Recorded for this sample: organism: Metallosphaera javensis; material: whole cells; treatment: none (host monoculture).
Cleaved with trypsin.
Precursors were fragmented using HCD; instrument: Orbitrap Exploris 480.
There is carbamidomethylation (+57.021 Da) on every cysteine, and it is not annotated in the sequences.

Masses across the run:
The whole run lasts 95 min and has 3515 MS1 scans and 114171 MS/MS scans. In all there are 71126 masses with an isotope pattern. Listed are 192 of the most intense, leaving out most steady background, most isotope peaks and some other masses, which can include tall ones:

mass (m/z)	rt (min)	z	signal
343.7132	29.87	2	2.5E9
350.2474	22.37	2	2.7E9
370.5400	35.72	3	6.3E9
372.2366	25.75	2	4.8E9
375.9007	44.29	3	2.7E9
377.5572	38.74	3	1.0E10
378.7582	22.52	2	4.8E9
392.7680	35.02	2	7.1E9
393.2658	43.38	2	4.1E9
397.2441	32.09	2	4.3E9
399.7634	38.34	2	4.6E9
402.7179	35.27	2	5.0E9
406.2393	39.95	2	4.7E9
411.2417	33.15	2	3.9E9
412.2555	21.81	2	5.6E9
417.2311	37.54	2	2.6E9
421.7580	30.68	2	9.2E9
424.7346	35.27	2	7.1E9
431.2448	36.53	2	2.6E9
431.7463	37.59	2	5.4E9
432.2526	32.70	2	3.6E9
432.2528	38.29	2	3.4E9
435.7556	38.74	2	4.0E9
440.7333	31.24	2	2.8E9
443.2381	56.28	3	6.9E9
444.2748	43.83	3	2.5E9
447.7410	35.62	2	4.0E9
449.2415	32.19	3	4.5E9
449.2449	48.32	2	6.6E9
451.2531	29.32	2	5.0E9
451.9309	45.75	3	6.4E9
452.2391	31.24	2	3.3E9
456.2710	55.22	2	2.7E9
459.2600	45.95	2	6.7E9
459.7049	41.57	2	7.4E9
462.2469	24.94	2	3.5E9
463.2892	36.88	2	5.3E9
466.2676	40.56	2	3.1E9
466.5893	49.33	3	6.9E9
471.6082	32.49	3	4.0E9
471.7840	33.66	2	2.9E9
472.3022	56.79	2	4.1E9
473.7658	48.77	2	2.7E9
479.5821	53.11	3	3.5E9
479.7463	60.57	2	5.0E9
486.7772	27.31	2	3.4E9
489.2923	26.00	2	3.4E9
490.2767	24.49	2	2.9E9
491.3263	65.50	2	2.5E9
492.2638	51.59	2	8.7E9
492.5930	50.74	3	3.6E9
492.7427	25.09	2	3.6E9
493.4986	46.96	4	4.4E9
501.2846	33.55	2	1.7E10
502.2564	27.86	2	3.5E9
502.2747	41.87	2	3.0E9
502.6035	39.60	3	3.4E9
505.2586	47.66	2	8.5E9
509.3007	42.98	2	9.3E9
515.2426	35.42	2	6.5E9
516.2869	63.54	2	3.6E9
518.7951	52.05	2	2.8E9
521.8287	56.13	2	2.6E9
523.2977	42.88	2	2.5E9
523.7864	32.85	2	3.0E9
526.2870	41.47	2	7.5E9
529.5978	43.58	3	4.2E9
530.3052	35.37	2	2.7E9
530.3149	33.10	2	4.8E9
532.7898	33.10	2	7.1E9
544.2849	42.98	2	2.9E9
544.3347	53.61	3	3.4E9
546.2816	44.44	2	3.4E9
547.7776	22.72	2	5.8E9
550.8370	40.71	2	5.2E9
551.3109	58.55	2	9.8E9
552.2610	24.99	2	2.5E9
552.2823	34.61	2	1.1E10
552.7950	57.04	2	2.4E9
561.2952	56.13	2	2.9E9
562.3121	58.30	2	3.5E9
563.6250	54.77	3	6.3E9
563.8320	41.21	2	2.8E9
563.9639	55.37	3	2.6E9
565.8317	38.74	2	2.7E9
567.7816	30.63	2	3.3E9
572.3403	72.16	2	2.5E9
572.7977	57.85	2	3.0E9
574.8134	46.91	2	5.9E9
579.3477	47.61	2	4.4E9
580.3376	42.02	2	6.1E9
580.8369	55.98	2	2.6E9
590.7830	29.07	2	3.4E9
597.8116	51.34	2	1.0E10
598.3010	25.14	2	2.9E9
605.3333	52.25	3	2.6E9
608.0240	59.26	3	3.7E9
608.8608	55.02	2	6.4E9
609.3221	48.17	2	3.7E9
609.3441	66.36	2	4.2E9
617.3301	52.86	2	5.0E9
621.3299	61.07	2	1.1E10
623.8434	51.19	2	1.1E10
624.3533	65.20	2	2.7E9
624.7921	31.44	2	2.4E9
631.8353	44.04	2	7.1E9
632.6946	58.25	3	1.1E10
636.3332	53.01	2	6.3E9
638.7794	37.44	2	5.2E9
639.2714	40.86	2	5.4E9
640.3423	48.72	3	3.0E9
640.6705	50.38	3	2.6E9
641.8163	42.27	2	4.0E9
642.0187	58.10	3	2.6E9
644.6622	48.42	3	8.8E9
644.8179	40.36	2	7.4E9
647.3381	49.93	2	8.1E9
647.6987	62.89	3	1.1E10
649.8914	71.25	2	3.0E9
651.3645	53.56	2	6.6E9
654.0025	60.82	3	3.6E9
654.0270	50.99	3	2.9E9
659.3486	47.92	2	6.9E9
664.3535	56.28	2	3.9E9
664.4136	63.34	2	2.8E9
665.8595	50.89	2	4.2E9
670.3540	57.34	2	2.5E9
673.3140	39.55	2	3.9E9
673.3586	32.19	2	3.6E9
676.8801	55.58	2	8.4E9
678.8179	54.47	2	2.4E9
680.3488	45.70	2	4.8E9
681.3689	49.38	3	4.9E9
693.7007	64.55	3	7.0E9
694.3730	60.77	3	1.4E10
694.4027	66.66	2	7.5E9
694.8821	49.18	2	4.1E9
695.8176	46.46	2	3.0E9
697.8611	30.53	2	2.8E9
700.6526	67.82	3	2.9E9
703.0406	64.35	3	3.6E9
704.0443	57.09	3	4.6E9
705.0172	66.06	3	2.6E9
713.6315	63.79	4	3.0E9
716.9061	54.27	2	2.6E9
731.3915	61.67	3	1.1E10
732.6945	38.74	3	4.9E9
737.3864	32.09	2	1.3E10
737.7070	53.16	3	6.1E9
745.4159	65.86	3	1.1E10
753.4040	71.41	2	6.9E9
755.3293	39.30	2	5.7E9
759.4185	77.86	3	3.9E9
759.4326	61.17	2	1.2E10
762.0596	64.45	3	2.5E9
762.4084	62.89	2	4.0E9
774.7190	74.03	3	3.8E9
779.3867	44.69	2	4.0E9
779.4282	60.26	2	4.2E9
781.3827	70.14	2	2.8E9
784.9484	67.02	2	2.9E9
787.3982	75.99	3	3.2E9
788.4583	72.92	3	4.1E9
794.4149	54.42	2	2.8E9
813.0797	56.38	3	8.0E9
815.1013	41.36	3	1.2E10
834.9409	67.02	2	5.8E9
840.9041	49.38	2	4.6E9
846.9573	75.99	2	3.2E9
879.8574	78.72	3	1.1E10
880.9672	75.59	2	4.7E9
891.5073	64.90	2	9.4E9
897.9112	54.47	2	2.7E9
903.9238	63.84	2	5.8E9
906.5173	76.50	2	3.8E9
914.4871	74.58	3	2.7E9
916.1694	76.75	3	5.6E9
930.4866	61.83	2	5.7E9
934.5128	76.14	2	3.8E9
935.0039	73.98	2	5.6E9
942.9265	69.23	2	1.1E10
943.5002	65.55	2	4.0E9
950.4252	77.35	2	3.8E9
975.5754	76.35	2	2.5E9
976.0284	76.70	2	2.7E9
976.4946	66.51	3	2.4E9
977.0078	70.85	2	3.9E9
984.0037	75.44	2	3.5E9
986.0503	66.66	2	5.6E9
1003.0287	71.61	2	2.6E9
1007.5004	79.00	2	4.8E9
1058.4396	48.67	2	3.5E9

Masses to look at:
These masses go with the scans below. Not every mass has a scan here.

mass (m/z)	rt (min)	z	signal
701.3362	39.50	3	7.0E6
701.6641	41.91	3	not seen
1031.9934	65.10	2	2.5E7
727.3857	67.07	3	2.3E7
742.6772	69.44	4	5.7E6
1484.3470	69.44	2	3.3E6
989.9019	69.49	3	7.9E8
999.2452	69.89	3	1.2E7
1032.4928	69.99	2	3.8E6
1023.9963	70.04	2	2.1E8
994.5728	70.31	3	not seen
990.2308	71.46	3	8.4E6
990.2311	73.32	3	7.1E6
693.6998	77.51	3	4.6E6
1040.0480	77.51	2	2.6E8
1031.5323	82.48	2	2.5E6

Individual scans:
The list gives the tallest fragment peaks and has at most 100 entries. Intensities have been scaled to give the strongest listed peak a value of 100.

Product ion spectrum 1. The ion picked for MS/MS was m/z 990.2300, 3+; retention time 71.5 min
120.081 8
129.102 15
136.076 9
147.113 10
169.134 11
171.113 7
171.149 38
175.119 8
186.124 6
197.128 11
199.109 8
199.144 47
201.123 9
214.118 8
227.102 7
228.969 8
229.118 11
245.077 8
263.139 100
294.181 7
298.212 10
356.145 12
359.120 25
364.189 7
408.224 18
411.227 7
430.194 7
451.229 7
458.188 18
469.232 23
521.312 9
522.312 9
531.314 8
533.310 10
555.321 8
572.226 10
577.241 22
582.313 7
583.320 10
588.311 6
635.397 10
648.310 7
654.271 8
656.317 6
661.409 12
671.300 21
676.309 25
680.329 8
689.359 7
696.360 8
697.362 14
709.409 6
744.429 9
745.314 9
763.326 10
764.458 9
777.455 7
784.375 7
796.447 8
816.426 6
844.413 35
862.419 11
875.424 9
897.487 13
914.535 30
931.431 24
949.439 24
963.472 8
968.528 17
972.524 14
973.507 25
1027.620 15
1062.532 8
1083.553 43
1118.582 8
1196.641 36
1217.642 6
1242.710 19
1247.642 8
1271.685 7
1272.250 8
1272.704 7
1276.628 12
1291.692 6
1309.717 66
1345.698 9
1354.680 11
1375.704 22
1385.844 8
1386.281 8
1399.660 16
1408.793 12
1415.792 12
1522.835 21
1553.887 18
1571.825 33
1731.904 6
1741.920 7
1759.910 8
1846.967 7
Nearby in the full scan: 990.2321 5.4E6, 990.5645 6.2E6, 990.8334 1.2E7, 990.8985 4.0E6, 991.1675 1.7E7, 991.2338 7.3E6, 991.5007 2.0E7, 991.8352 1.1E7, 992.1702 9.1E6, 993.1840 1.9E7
Labelled peaks:
y1 +K: 147.113
y5: 531.314
y7 +NV: 744.429
y9 +GL: 914.535
y10 +L: 1027.620
y12 +SQ: 1242.710
y15 +PTL: 1553.887
y15(2+): 777.455
b2 +VV: 199.144
b3 +V: 298.212
b7: 656.317
b15: 1415.792
y1-H2O: 129.102
a2: 171.149
Proposed peptides:
1) VVVEGGN[Deamidated]VKPGPPLAPTLSQLGLNVGEVVK - probable, 85%

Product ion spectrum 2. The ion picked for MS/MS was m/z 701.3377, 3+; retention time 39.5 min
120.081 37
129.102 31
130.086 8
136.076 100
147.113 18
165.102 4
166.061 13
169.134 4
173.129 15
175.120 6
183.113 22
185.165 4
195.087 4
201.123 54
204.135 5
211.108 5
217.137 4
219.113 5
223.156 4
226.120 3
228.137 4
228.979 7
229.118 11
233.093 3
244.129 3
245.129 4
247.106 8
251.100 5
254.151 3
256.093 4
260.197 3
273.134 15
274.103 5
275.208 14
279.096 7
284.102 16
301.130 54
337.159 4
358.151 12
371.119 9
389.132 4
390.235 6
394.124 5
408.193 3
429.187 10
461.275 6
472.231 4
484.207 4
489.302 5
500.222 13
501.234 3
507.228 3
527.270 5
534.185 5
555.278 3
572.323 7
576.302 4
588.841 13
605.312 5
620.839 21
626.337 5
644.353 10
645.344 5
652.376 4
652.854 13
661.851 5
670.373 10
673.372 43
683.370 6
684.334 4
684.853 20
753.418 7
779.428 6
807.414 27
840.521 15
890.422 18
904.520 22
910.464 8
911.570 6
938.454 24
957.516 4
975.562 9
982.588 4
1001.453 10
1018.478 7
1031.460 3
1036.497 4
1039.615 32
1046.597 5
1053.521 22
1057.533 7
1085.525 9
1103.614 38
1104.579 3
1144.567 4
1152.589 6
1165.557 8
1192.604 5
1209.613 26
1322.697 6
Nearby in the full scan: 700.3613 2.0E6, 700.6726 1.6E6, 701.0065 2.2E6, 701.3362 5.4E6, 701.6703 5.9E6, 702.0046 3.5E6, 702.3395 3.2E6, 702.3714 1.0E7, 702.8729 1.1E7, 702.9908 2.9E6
Labelled peaks:
y1 +K: 147.113
y2 +K: 275.208
y3 +D: 390.235
y4 +V: 489.302
y5 +Y: 652.376
y6 +T: 753.418
y9 +NGE: 1053.521
y9(2+): 527.270
y10 +V: 1152.589
y11 +G: 1209.613
y11(2+): 605.312
y12 +I: 1322.697
y12(2+): 661.851
b2 +EV: 229.118
y1-H2O: 129.102
y1-NH3: 130.086
y9-NH3: 1036.497
y12-H2O(2+): 652.854
b2-H2O: 211.108
b10-H2O: 1031.460
a2: 201.123
int. DGT-H2O: 256.093
int. DGT: 274.103
int. DDGT: 389.132
int. YDD: 394.124
imm Y: 136.076
Proposed peptides:
1) EVYDDGTIGVNGETYVDKK - secure, 99%

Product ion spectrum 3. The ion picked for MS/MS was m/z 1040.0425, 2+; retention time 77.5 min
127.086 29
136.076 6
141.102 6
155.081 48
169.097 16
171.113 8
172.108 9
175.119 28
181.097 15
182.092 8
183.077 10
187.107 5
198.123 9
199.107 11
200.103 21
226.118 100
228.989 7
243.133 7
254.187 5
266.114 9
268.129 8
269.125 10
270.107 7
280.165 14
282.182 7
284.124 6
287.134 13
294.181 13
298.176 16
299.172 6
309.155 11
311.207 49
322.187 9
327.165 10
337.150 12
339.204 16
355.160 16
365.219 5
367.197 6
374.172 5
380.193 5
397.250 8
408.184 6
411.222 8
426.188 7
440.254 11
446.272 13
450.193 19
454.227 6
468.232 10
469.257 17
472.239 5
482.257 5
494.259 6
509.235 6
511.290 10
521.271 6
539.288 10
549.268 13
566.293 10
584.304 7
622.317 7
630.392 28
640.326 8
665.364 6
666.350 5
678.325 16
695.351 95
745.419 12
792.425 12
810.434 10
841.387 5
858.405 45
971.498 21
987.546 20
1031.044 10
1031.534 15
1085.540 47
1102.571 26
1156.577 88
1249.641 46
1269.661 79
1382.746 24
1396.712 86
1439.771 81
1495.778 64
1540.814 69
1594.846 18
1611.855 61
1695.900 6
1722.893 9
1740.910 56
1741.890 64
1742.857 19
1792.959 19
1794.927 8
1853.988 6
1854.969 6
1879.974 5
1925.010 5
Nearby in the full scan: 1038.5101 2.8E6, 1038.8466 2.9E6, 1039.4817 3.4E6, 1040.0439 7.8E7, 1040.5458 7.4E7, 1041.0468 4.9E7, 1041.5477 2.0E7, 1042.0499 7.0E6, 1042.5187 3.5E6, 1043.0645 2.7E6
Labelled peaks:
y1 +R: 175.119
y4 +ATV: 446.272
y6 +AI: 630.392
y7 +D: 745.419
y9 +EI: 987.546
y10 +D: 1102.571
y11 +F: 1249.641
y12 +F: 1396.712
y13 +V: 1495.778
y14 +V: 1594.846
y15 +T: 1695.900
y16 +P: 1792.959
y17 +S: 1879.974
b2 +QA: 200.103
b3 +S: 287.134
b6 +PTV: 584.304
y10-NH3: 1085.540
b2-H2O: 182.092
b2-NH3: 183.077
b3-H2O: 269.125
b3-NH3: 270.107
b6-H2O: 566.293
b7-H2O: 665.364
b7-NH3: 666.350
a2: 172.108
precursor-H2O(2+): 1031.044
precursor-NH3(2+): 1031.534
int. PTV-H2O: 280.165
int. PTV: 298.176
Proposed peptides:
1) QASPTVVFFDEIDAIATVR - secure, 99%

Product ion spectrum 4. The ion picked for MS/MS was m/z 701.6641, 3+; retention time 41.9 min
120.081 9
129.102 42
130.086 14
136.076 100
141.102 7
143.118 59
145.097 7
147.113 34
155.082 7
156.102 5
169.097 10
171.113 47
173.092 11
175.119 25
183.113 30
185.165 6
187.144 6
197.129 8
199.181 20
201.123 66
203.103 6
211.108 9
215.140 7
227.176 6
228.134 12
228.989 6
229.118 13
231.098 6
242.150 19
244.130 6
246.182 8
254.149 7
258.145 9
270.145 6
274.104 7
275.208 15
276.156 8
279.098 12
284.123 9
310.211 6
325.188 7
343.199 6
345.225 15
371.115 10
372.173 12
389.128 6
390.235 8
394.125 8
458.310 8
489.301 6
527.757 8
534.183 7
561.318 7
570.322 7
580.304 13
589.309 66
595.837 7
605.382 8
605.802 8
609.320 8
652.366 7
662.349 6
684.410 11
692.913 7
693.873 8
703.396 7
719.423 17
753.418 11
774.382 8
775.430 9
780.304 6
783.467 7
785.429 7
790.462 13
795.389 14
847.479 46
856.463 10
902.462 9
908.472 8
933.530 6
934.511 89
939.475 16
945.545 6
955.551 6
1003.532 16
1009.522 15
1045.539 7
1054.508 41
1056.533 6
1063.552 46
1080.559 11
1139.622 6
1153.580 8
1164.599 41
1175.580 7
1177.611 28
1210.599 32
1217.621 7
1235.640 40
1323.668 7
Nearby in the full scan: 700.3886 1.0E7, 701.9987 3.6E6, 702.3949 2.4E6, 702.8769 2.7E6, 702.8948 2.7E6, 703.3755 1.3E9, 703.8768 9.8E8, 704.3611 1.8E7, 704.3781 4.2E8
Against scan 2, the neutral mass is about 0.98 Da heavier. Shared peaks include that scan's b2, y1, y2, y3, y4, y5 and y6. Shifted by that mass, divided by the ion's charge: that scan's y9 to 1054.508, y9(2+) to 527.757, y10 to 1153.580, y11 to 1210.599, y11(2+) to 605.802.
Labelled peaks:
y1 +K: 147.113
y2 +K: 275.208
y3 +D: 390.235
y4 +V: 489.301
y5 +Y: 652.366
y6 +T: 753.418
y8 +GE: 939.475
y9 +N[Deamidated]: 1054.508
y9(2+): 527.757
y10 +V: 1153.580
y11 +G: 1210.599
y11(2+): 605.802
y12 +I: 1323.668
y12(2+): 662.349
b2 +EV: 229.118
b7: 780.304
y1-H2O: 129.102
y1-NH3: 130.086
b2-H2O: 211.108
a2: 201.123
int. DGT: 274.104
int. VDK: 343.199
int. DDGT: 389.128
int. YDD: 394.125
imm Y: 136.076
Proposed peptides:
1) EVYDDGTIGVN[Deamidated]GETYVDKK - secure, 99%

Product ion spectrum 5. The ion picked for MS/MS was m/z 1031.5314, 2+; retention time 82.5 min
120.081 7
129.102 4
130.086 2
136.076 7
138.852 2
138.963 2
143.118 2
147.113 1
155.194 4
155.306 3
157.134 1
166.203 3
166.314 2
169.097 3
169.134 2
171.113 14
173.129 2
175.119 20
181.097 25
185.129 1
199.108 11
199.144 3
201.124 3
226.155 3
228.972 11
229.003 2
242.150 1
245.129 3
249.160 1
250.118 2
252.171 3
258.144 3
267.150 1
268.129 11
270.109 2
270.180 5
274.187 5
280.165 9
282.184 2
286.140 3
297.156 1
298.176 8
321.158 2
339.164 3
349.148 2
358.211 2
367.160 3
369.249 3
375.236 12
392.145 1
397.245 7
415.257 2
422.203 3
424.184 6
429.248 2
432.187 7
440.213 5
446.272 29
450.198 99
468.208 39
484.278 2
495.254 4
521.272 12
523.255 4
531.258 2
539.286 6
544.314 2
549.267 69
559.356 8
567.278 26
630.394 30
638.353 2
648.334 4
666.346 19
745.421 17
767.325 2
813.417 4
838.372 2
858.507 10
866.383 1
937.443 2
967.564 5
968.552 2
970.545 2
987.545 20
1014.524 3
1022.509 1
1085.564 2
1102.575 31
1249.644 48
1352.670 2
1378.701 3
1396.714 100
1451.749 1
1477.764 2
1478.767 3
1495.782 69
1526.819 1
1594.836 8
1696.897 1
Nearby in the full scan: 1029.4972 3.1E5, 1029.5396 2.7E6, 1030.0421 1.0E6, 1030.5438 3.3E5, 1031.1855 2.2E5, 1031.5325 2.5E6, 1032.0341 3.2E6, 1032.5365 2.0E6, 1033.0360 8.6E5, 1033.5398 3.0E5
Against scan 3, the neutral mass is about 17.02 Da lighter. Shared peaks include scan 3's y6, y7, y9, y10, y11, y12, y13 and y14. Moved by the same mass: that scan's b3 to 270.109, b6 to 567.278.
Labelled peaks:
y1 +R: 175.119
y2 +V: 274.187
y3 +T: 375.236
y4 +A: 446.272
y5 +I: 559.356
y6 +A: 630.394
y7 +D: 745.421
y8 +I: 858.507
y9 +E: 987.545
y10 +D: 1102.575
y11 +F: 1249.644
y12 +F: 1396.714
y13 +V: 1495.782
y14 +V: 1594.836
b3 +[Gln->pyro-Glu]-QAS: 270.109
b4 +P: 367.160
b5 +T: 468.208
b6 +V: 567.278
b7 +V: 666.346
b8 +F: 813.417
y3-NH3: 358.211
y4-NH3: 429.248
y12-H2O: 1378.701
y13-H2O: 1477.764
y13-NH3: 1478.767
b4-H2O: 349.148
b5-H2O: 450.198
b6-H2O: 549.267
b7-H2O: 648.334
a4: 339.164
a5: 440.213
a6: 539.286
a7: 638.353
int. AI-CO: 157.134
int. PT-CO: 171.113
int. TV-CO: 173.129
int. PT-H2O: 181.097
int. AI: 185.129
int. PT: 199.108
int. VV: 199.144
int. TV: 201.124
int. SPT-H2O: 268.129
int. PTV-H2O: 280.165
int. SPT: 286.140
int. PTV: 298.176
int. FDE: 392.145
int. PTVV: 397.245
int. PTVVF: 544.314
imm F: 120.081
Proposed peptides:
1) [Gln->pyro-Glu]-QASPTVVFFDEIDAIATVR - secure, 99%

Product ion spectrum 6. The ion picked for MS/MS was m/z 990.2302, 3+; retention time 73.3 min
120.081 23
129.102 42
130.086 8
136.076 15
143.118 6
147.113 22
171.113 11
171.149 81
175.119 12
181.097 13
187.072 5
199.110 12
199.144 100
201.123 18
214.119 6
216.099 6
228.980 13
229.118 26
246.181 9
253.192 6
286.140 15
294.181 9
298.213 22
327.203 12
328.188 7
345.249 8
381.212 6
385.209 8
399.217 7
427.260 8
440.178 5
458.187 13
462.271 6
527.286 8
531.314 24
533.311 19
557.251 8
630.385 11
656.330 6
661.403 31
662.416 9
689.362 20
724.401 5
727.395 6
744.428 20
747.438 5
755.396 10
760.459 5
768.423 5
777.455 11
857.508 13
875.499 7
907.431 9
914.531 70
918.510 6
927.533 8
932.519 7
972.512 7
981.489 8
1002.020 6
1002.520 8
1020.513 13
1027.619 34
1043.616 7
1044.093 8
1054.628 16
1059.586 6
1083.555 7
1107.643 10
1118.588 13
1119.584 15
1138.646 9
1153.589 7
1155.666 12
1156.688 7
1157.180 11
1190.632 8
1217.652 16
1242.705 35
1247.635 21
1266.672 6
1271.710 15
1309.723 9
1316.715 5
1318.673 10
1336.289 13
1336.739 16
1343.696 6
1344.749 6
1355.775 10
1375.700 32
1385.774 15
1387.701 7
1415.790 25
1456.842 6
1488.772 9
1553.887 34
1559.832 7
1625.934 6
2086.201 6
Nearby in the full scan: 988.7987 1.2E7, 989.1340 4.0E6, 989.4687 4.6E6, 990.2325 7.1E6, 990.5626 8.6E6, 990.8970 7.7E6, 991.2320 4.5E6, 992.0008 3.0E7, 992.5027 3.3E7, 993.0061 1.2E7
Same precursor as scan 1, but 2 min later. Shared peaks include scan 1's y1, y5, y7, y9, y10, y12, y15 and y15(2+).
Labelled peaks:
y1 +K: 147.113
y2 +V: 246.181
y3 +V: 345.249
y5 +GE: 531.314
y6 +V: 630.385
y7 +N: 744.428
y8 +L: 857.508
y9 +G: 914.531
y10 +L: 1027.619
y11 +Q: 1155.666
y12 +S: 1242.705
y13 +L: 1355.775
y14 +T: 1456.842
y15 +P: 1553.887
y15(2+): 777.455
y21: 2086.201
y21(2+): 1043.616
y22(2+) +K: 1107.643
y23(2+) +V: 1157.180
y26(2+) +GGN[Deamidated]: 1271.710
y28(2+) +VE: 1385.774
b2 +VV: 199.144
b3 +V: 298.213
b4 +E: 427.260
b7 +GGN[Deamidated]: 656.330
b8 +V: 755.396
b14: 1344.749
b15 +A: 1415.790
y1-H2O: 129.102
y1-NH3: 130.086
y7-NH3: 727.395
y11-NH3: 1138.646
a2: 171.149
int. LG-CO: 143.118
int. LG: 171.113
int. PT-H2O: 181.097
int. EG: 187.072
int. PT: 199.110
int. LS: 201.123
int. NV: 214.119
int. SQ: 216.099
int. VE: 229.118
int. VEG: 286.140
int. LNV: 327.203
int. VVE: 328.188
int. VVEG: 385.209
int. PGPPL: 462.271
int. PTLSQ: 527.286
int. PGPPLA: 533.311
Proposed peptides:
1) VVVEGGN[Deamidated]VKPGPPLAPTLSQLGLNVGEVVK - probable, 95%

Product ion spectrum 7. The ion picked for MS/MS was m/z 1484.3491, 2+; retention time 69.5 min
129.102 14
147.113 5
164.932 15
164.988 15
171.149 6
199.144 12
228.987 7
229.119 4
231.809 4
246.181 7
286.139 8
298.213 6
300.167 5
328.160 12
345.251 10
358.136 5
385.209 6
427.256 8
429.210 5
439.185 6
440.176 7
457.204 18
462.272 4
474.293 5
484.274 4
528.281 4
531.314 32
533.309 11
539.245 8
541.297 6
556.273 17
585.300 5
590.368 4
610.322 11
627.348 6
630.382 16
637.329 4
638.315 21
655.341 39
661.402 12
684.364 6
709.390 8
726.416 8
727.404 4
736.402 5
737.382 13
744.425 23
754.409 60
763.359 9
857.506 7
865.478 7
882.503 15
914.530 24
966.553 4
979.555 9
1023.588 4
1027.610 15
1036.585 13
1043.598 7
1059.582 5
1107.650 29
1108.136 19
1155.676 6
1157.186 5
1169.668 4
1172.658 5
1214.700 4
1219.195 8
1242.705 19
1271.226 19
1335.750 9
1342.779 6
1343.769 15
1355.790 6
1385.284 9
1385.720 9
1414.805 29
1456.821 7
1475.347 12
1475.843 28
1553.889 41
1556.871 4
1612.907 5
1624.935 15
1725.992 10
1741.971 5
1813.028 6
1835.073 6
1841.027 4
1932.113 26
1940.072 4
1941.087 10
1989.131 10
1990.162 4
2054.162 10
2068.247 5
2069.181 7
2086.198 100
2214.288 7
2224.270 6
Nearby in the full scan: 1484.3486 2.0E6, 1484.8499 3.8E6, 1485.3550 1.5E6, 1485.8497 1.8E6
Relative to scan 1, this peptide measures about 0.98 Da lighter. Shared peaks include that scan's b3, y1, y5, y7, y9, y10, y12 and y15. Shifted by that mass: that scan's b7 to 655.341, b15 to 1414.805.
Labelled peaks:
y1 +K: 147.113
y2 +V: 246.181
y3 +V: 345.251
y4 +E: 474.293
y5 +G: 531.314
y6 +V: 630.382
y7 +N: 744.425
y8 +L: 857.506
y9 +G: 914.530
y10 +L: 1027.610
y11 +Q: 1155.676
y12 +S: 1242.705
y13 +L: 1355.790
y15 +PT: 1553.889
y16 +A: 1624.935
y18 +PL: 1835.073
y19 +P: 1932.113
y19(2+): 966.553
y20 +G: 1989.131
y21 +P: 2086.198
y21(2+): 1043.598
y22 +K: 2214.288
y22(2+): 1107.650
y23(2+) +V: 1157.186
y26(2+) +GGN: 1271.226
y27(2+) +E: 1335.750
y28(2+) +V: 1385.284
b2 +VV: 199.144
b3 +V: 298.213
b4 +E: 427.256
b5 +G: 484.274
b6 +G: 541.297
b7 +N: 655.341
b8 +V: 754.409
b9 +K: 882.503
b10 +P: 979.555
b11 +G: 1036.585
b14 +PPL: 1343.769
b15 +A: 1414.805
b17 +PT: 1612.907
b18 +L: 1725.992
b19 +S: 1813.028
b20 +Q: 1941.087
b21 +L: 2054.162
b23 +GL: 2224.270
b24(2+) +N: 1169.668
b25(2+) +V: 1219.195
y1-H2O: 129.102
y7-H2O: 726.416
y7-NH3: 727.404
y21-NH3: 2069.181
b7-H2O: 637.329
b7-NH3: 638.315
b8-H2O: 736.402
b8-NH3: 737.382
b9-NH3: 865.478
a2: 171.149
a7: 627.348
precursor-H2O(2+): 1475.347
precursor-NH3(2+): 1475.843
int. VE: 229.119
int. VEG: 286.139
int. GGNV: 328.160
int. EGGN: 358.136
int. VVEG: 385.209
int. PGPPL: 462.272
int. PGPPLA: 533.309
Proposed peptides:
1) VVVEGGNVKPGPPLAPTLSQLGLNVGEVVK - secure, 99%

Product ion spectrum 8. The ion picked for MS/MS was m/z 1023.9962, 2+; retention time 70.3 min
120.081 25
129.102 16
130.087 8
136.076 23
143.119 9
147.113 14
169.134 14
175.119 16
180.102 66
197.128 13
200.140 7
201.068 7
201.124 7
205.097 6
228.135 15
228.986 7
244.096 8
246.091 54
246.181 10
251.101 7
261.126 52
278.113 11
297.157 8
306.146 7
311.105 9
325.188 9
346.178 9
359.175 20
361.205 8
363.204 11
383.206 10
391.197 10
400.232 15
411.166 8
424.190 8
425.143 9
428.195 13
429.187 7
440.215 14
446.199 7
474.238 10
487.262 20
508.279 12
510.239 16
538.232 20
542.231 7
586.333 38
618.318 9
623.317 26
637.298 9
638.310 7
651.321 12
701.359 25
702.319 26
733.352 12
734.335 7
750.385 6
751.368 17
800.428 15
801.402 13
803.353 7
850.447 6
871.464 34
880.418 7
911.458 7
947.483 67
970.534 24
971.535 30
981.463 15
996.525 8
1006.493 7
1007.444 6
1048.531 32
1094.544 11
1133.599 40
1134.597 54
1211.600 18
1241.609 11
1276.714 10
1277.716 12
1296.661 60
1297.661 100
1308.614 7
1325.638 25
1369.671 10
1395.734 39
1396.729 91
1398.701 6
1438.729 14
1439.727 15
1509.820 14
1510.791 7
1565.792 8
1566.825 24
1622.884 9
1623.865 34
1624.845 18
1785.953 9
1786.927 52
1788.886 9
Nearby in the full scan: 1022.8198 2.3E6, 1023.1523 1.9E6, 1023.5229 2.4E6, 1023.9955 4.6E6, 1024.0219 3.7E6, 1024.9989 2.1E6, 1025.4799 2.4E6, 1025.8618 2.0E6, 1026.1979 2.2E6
Labelled peaks:
y1 +K: 147.113
y2 +V: 246.181
y3 +D: 361.205
y4 +F: 508.279
y6 +QD: 751.368
y7 +V: 850.447
y8 +P: 947.483
y8(2+): 474.238
y9 +T: 1048.531
y10 +Y: 1211.600
y11 +N: 1325.638
y12 +L: 1438.729
y13(2+) +Y: 801.402
b2 +MN: 246.091
b3 +L: 359.175
b4 +S: 446.199
y1-H2O: 129.102
y1-NH3: 130.087
y6-H2O: 733.352
y6-NH3: 734.335
y11-NH3: 1308.614
b4-H2O: 428.195
b4-NH3: 429.187
b8-H2O: 981.463
int. PVQ: 325.188
int. YLN: 391.197
int. PVQD: 440.215
imm F: 120.081
imm Y: 136.076
y12+i: 1439.727
Proposed peptides:
1) MNLSYLNYTPVQDFDVK - secure, 99%
Apparently also in the isolation window: IM[Oxidation]YGGIVYYVAVDVSPQR (2+, m/z 1023.52): y1 175.119, b2 261.126, y3 400.232, b3 424.190, y4 487.262, b5 538.232, y5 586.333, b6 651.321, y6 701.359, b7 750.385, y7 800.428, y8 871.464, y9 970.534, y10 1133.599, y11 1296.661, y12 1395.734

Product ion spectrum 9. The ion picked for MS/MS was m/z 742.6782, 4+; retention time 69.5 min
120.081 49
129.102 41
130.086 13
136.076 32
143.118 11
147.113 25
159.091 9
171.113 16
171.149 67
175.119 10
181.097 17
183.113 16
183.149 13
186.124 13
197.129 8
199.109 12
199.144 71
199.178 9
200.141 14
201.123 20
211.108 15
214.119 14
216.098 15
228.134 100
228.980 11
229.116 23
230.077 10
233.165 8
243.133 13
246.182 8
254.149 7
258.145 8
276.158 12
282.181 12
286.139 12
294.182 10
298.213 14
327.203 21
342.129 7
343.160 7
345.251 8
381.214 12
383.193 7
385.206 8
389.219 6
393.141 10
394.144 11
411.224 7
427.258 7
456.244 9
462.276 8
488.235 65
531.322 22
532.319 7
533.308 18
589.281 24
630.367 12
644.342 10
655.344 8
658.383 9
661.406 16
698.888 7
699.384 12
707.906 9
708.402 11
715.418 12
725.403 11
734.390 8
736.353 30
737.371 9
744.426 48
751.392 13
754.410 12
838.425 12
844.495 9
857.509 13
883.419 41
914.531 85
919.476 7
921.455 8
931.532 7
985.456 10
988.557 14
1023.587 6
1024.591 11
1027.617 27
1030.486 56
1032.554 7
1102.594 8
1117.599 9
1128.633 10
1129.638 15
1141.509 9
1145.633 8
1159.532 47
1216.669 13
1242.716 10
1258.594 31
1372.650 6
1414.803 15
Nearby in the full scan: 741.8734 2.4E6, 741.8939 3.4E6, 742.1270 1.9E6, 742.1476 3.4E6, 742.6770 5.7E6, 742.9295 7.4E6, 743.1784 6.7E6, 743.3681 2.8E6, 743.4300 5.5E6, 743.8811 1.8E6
Same neutral mass as scan 7, in a different charge state and at about the same time. Recurring here: that scan's y1, y2, y3, y7, y8, y9, y10 and y12.
Labelled peaks:
y1 +K: 147.113
y2 +V: 246.182
y3 +V: 345.251
y7: 744.426
y8 +L: 857.509
y9 +G: 914.531
y10 +L: 1027.617
y12 +SQ: 1242.716
b2 +VV: 199.144
b3 +V: 298.213
b4 +E: 427.258
b7 +GGN: 655.344
b8 +V: 754.410
b15: 1414.803
b15(2+): 707.906
y1-H2O: 129.102
y1-NH3: 130.086
a2: 171.149
int. PLA: 282.181
int. VEG: 286.139
int. VEGG: 343.160
int. VVEG: 385.206
int. PGPPLA: 533.308
b15(2+)+i: 708.402
Proposed peptides:
1) VVVEGGNVKPGPPLAPTLSQLGLNVGEVVK - secure, 99%
Apparently also in the isolation window: LNVEFFFTPDEK (2+, m/z 743.37): b2 228.134, y2 276.158, b3 327.203, b4 456.244, y4 488.235, y5 589.281, y6 736.353, y7 883.419, y8 1030.486, y9 1159.532, y10 1258.594, y11 1372.650

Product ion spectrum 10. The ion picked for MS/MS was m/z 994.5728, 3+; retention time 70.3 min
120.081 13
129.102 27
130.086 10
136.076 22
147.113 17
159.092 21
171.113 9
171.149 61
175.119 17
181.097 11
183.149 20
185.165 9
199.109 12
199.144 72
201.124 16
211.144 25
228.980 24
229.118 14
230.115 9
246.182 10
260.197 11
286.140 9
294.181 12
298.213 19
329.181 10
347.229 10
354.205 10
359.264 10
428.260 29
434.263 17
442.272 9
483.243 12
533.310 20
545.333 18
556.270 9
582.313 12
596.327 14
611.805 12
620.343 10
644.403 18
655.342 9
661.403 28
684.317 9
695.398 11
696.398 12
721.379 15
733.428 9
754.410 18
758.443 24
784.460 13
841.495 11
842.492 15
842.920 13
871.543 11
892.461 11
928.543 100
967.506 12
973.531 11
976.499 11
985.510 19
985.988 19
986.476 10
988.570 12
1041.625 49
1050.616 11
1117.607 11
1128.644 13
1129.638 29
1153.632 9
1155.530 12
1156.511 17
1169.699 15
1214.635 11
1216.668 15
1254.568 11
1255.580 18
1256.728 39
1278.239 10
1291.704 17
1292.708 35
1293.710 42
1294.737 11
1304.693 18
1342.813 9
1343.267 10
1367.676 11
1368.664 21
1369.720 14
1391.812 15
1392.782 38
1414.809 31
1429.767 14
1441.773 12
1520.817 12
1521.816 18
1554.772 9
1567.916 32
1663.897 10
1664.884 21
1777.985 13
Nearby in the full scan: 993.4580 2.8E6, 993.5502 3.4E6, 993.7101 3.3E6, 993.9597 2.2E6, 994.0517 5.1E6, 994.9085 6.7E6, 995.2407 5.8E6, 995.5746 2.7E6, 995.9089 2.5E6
Compared with scan 9, this peptide measures about 14.01 Da heavier. The peaks in common include that scan's b2, b3, b7, b8, b15, y1 and y2. Moved by the same mass: that scan's y7 to 758.443, y9 to 928.543, y10 to 1041.625, y12 to 1256.728.
Labelled peaks:
y1 +K: 147.113
y2 +V: 246.182
y5 +GE[Methyl]V: 545.333
y6 +V: 644.403
y7 +N: 758.443
y9 +GL: 928.543
y10 +L: 1041.625
y11 +Q: 1169.699
y12 +S: 1256.728
y15 +PTL: 1567.916
y15(2+): 784.460
y21(2+): 1050.616
y26(2+): 1278.239
b2 +VV: 199.144
b3 +V: 298.213
b7: 655.342
b8 +V: 754.410
b15: 1414.809
y1-H2O: 129.102
y1-NH3: 130.086
y12-NH3(2+): 620.343
a2: 171.149
precursor-H2O(3+): 988.570
int. VEG: 286.140
int. LSQ: 329.181
int. PGPPLA: 533.310
Proposed peptides:
1) VVVEGGNVKPGPPLAPTLSQLGLNVGE[Methyl]VVK - favoured, 65%

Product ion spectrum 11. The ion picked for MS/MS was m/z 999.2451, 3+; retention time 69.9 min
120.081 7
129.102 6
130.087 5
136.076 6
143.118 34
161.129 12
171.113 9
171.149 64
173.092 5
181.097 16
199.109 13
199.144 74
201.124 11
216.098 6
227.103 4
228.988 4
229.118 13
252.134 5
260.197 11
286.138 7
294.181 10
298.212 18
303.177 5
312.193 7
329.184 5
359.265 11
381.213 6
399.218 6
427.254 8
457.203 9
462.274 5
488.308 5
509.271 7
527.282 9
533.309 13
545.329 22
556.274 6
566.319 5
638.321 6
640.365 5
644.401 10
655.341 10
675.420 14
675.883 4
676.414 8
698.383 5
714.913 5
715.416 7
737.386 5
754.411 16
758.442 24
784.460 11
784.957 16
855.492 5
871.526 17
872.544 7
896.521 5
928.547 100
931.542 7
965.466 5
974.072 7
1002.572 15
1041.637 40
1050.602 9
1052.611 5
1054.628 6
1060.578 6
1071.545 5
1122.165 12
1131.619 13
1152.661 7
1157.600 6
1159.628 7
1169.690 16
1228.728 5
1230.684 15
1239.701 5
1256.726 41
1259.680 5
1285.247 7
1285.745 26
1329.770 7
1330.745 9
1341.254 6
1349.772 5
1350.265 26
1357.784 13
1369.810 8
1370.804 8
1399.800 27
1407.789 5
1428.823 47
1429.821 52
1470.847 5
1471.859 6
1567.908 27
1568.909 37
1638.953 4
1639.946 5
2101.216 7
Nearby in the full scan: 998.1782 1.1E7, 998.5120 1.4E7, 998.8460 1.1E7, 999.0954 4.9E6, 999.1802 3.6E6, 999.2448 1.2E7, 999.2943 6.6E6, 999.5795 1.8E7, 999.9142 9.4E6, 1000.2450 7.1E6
Labelled peaks: nothing assigned
Proposed peptides: none found

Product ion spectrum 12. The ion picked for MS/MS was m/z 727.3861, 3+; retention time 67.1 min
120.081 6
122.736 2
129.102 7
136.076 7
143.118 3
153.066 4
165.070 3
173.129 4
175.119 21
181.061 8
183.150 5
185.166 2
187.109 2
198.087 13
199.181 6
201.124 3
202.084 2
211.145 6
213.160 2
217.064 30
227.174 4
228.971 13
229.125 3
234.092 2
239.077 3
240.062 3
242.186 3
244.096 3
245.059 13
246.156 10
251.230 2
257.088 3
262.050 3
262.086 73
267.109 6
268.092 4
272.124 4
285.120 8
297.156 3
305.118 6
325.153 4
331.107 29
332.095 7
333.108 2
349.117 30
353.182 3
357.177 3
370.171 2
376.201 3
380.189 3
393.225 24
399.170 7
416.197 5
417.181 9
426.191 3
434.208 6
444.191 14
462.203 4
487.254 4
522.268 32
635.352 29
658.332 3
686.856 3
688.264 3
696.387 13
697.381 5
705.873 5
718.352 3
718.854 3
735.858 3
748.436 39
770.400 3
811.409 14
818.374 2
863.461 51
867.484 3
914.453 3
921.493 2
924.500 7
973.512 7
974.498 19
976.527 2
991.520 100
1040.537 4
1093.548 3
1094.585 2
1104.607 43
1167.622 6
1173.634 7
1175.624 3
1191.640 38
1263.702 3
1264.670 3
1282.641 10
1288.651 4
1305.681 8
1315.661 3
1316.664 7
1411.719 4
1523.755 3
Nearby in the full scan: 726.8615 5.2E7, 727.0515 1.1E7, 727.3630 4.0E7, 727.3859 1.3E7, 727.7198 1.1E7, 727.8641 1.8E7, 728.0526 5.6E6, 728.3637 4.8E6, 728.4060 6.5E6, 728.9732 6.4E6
Labelled peaks:
y1 +R: 175.119
y6: 696.387
y7 +D: 811.409
y8 +I: 924.500
y11 +GSV: 1167.622
y12 +D: 1282.641
y13(2+) +K: 705.873
y16(2+) +PII: 867.484
y20(2+): 1040.537
b3 +VGD: 272.124
b16-NH3: 1523.755
a2: 129.102
imm F: 120.081
Proposed peptides:
1) VGDSSPIIKDGSVIDGGFFIR picked at isotope +1 - probable, 90%

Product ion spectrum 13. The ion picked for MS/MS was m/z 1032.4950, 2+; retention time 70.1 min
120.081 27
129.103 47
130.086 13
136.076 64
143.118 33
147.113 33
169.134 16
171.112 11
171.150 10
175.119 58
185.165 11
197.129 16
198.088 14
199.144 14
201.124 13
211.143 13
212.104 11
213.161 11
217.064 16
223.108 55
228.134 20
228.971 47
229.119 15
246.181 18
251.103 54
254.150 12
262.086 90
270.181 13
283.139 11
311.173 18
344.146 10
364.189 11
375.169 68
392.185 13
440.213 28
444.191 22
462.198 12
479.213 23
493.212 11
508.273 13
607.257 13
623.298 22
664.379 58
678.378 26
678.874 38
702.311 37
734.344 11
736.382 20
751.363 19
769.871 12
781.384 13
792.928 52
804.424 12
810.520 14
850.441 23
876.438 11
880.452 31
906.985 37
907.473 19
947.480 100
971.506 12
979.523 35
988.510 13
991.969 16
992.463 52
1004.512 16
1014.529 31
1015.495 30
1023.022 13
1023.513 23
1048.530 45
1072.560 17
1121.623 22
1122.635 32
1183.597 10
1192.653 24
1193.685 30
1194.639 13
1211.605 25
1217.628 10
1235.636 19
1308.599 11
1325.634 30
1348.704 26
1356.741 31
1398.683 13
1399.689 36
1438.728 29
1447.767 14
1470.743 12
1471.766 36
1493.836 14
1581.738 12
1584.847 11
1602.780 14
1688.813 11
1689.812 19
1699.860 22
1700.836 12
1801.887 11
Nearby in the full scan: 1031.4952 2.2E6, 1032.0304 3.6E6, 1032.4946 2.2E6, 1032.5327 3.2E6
Labelled peaks:
y1 +K: 147.113
y2 +V: 246.181
y4 +FD: 508.273
y5 +D: 623.298
y6 +Q: 751.363
y7 +V: 850.441
y8 +P: 947.480
y9 +T: 1048.530
y10 +Y: 1211.605
y11 +N: 1325.634
y12 +L: 1438.728
y14 +SY: 1688.813
y15 +L: 1801.887
b2 +M[Oxidation]N: 262.086
b3 +L: 375.169
b4 +S: 462.198
y1-H2O: 129.103
y1-NH3: 130.086
y6-NH3: 734.344
y11-NH3: 1308.599
b2-CH4SO: 198.088
b3-CH4SO: 311.173
b4-H2O: 444.191
b5-H2O: 607.257
int. LSY: 364.189
int. PVQD: 440.213
int. PVQDFD: 702.311
imm F: 120.081
imm Y: 136.076
y14+i: 1689.812
Proposed peptides:
1) M[Oxidation]NLSYLNYTPVQDFDVK picked at isotope +1 - secure, 99%

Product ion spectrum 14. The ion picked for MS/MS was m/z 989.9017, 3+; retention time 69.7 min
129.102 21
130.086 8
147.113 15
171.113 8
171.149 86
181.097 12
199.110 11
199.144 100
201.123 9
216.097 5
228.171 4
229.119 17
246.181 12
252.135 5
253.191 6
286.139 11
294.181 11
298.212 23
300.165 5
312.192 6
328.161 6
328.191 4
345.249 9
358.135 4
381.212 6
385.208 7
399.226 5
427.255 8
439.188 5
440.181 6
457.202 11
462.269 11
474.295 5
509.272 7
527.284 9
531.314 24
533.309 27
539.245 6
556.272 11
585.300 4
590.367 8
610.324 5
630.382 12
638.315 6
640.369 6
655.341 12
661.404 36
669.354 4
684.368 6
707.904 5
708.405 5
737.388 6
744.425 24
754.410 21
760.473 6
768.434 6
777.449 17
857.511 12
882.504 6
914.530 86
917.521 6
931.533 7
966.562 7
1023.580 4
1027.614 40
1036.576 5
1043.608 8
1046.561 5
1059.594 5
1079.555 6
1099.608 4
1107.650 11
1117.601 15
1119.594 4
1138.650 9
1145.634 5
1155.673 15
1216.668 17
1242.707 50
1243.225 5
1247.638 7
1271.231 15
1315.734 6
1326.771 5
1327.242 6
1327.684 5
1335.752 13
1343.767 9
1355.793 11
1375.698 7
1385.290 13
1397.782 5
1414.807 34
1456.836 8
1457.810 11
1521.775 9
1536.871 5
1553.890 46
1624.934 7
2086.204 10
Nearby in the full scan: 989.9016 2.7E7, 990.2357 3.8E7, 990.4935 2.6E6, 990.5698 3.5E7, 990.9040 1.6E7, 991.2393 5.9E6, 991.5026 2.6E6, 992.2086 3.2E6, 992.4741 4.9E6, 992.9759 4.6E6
The same neutral mass as scan 7, in a different charge state and at about the same time. Shared peaks include that scan's y16, y19(2+), y21, y21(2+), y22(2+), y26(2+), y27(2+) and y28(2+).
Labelled peaks:
y1 +K: 147.113
y2 +V: 246.181
y3 +V: 345.249
y4 +E: 474.295
y5 +G: 531.314
y6 +V: 630.382
y7 +N: 744.425
y8 +L: 857.511
y9 +G: 914.530
y10 +L: 1027.614
y11 +Q: 1155.673
y12 +S: 1242.707
y13 +L: 1355.793
y14 +T: 1456.836
y15 +P: 1553.890
y15(2+): 777.449
y16 +A: 1624.934
y19(2+) +PPL: 966.562
y21 +PG: 2086.204
y21(2+): 1043.608
y22(2+) +K: 1107.650
y26(2+): 1271.231
y27(2+) +E: 1335.752
y28(2+) +V: 1385.290
b2 +VV: 199.144
b3 +V: 298.212
b4 +E: 427.255
b7 +GGN: 655.341
b8 +V: 754.410
b9 +K: 882.504
b11 +PG: 1036.576
b14 +PPL: 1343.767
b15 +A: 1414.807
b15(2+): 707.904
y1-H2O: 129.102
y1-NH3: 130.086
y2-H2O: 228.171
y11-NH3: 1138.650
y15-NH3: 1536.871
y27-NH3(2+): 1327.242
b7-NH3: 638.315
b8-NH3: 737.388
b15-NH3: 1397.782
a2: 171.149
int. LG: 171.113
int. PT-H2O: 181.097
int. PT: 199.110
int. LS: 201.123
int. SQ: 216.097
int. VE: 229.119
int. PGP: 252.135
int. VEG: 286.139
int. PTL-H2O: 294.181
int. PTL: 312.192
int. GGNV: 328.161
int. EGGN: 358.135
int. VVEG: 385.208
int. PTLS: 399.226
int. PGPPL: 462.269
int. PTLSQ: 527.284
int. PGPPLA: 533.309
int. PTLSQL: 640.369
b15(2+)+i: 708.405
Proposed peptides:
1) VVVEGGNVKPGPPLAPTLSQLGLNVGEVVK - secure, 99%

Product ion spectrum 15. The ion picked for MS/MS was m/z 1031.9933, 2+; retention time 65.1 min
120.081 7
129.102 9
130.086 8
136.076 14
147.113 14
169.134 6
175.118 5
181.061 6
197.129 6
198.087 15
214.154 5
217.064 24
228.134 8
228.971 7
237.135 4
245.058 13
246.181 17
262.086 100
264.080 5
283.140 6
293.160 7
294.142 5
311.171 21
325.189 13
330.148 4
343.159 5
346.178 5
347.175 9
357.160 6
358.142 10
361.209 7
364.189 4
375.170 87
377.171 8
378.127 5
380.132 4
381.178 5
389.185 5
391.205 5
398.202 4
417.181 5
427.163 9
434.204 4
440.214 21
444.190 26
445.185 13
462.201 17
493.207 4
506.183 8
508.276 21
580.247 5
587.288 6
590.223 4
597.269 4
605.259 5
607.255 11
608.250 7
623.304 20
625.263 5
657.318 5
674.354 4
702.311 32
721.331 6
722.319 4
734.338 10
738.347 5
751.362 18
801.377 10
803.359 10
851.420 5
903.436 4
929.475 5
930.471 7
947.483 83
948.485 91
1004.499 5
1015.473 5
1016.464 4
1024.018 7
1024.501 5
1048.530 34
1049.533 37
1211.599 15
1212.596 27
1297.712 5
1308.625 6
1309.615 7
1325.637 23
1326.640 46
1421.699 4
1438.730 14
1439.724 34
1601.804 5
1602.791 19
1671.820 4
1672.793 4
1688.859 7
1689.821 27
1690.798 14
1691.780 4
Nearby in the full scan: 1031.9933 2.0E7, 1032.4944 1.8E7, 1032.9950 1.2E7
Compared with scan 8, this peptide measures about 15.99 Da heavier. The peaks in common include that scan's y3, y4, y6, y8, y9, y10, y11 and y12. Moved by the same mass: that scan's b2 to 262.086, b3 to 375.170, b4 to 462.201.
Labelled peaks:
y1 +K: 147.113
y2 +V: 246.181
y3 +D: 361.209
y4 +F: 508.276
y5 +D: 623.304
y6 +Q: 751.362
y8 +PV: 947.483
y9 +T: 1048.530
y10 +Y: 1211.599
y11 +N: 1325.637
y12 +L: 1438.730
b2 +M[Oxidation]N: 262.086
b3 +L: 375.170
b4 +S: 462.201
b5 +Y: 625.263
b6 +L: 738.347
y1-H2O: 129.102
y1-NH3: 130.086
y6-NH3: 734.338
y8-H2O: 929.475
y12-NH3: 1421.699
b2-CH4SO: 198.087
b2-NH3: 245.058
b3-CH4SO: 311.171
b3-H2O: 357.160
b3-NH3: 358.142
b4-CH4SO: 398.202
b4-H2O: 444.190
b5-H2O: 607.255
b6-CH4SO: 674.354
a3: 347.175
a4: 434.204
a5: 597.269
int. PV-CO: 169.134
int. PV: 197.129
int. NL: 228.134
int. PVQ: 325.189
int. VQD: 343.159
int. LSY-H2O: 346.178
int. LSY: 364.189
int. DFD: 378.127
int. PVQD: 440.214
int. PVQDFD: 702.311
imm F: 120.081
imm Y: 136.076
y8+i: 948.485
y9+i: 1049.533
Proposed peptides:
1) M[Oxidation]NLSYLNYTPVQDFDVK - secure, 99%

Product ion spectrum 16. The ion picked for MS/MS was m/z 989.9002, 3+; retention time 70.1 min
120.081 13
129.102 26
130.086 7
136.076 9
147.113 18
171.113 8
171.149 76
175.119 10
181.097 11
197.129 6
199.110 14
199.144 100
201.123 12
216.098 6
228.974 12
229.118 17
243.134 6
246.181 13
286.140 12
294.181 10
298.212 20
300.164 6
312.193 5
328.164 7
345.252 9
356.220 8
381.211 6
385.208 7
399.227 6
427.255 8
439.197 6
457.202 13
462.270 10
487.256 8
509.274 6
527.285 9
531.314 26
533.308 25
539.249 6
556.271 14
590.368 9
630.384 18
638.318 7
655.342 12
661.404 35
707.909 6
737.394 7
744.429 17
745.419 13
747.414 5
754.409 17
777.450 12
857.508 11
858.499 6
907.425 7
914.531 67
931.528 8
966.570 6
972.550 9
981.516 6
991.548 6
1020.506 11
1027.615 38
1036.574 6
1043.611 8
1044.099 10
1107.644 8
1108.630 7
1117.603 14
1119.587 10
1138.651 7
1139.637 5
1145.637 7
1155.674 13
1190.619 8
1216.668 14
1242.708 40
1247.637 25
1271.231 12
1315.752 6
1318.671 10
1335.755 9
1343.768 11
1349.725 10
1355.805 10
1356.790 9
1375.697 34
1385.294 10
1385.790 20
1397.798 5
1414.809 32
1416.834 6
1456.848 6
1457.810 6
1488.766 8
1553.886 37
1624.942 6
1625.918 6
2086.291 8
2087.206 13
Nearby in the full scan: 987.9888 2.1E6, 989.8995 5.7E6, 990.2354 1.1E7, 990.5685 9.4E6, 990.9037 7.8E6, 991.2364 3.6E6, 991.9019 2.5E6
Same precursor as scan 14 and at about the same time. The peaks in common include scan 14's y15(2+), y16, y19(2+), y21(2+), y22(2+), y26(2+), y27(2+) and y28(2+).
Labelled peaks:
y1 +K: 147.113
y2 +V: 246.181
y3 +V: 345.252
y5 +GE: 531.314
y6 +V: 630.384
y7 +N: 744.429
y8 +L: 857.508
y9 +G: 914.531
y10 +L: 1027.615
y11 +Q: 1155.674
y12 +S: 1242.708
y13 +L: 1355.805
y14 +T: 1456.848
y15 +P: 1553.886
y15(2+): 777.450
y16 +A: 1624.942
y19(2+) +PPL: 966.570
y21(2+) +PG: 1043.611
y22(2+) +K: 1107.644
y26(2+): 1271.231
y27(2+) +E: 1335.755
y28(2+) +V: 1385.294
b2 +VV: 199.144
b3 +V: 298.212
b4 +E: 427.255
b7 +GGN: 655.342
b8 +V: 754.409
b11 +KPG: 1036.574
b14 +PPL: 1343.768
b15 +A: 1414.809
b15(2+): 707.909
y1-H2O: 129.102
y1-NH3: 130.086
y11-NH3: 1138.651
b7-NH3: 638.318
a2: 171.149
int. LG: 171.113
int. PT-H2O: 181.097
int. PT: 199.110
int. LS: 201.123
int. SQ: 216.098
int. VE: 229.118
int. VEG: 286.140
int. PTL-H2O: 294.181
int. PTL: 312.193
int. GGNV: 328.164
int. VVEG: 385.208
int. PTLS: 399.227
int. PGPPL: 462.270
int. PTLSQ: 527.285
int. PGPPLA: 533.308
y28(2+)+i: 1385.790
Proposed peptides:
1) VVVEGGNVKPGPPLAPTLSQLGLNVGEVVK - secure, 99%

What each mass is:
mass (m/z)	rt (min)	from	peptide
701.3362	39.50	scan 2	EVYDDGTIGVNGETYVDKK
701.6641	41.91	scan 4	EVYDDGTIGVN[Deamidated]GETYVDKK
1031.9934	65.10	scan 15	M[Oxidation]NLSYLNYTPVQDFDVK
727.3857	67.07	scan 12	VGDSSPIIKDGSVIDGGFFIR picked at isotope +1
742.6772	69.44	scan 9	VVVEGGNVKPGPPLAPTLSQLGLNVGEVVK
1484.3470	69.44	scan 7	VVVEGGNVKPGPPLAPTLSQLGLNVGEVVK
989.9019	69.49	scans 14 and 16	VVVEGGNVKPGPPLAPTLSQLGLNVGEVVK
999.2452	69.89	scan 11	no label
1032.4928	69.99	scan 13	M[Oxidation]NLSYLNYTPVQDFDVK picked at isotope +1
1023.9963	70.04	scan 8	MNLSYLNYTPVQDFDVK
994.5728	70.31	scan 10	VVVEGGNVKPGPPLAPTLSQLGLNVGE[Methyl]VVK (uncertain)
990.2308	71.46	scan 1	VVVEGGN[Deamidated]VKPGPPLAPTLSQLGLNVGEVVK
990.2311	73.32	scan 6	VVVEGGN[Deamidated]VKPGPPLAPTLSQLGLNVGEVVK
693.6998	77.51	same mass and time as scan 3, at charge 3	QASPTVVFFDEIDAIATVR
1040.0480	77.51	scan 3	QASPTVVFFDEIDAIATVR
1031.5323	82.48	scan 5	[Gln->pyro-Glu]-QASPTVVFFDEIDAIATVR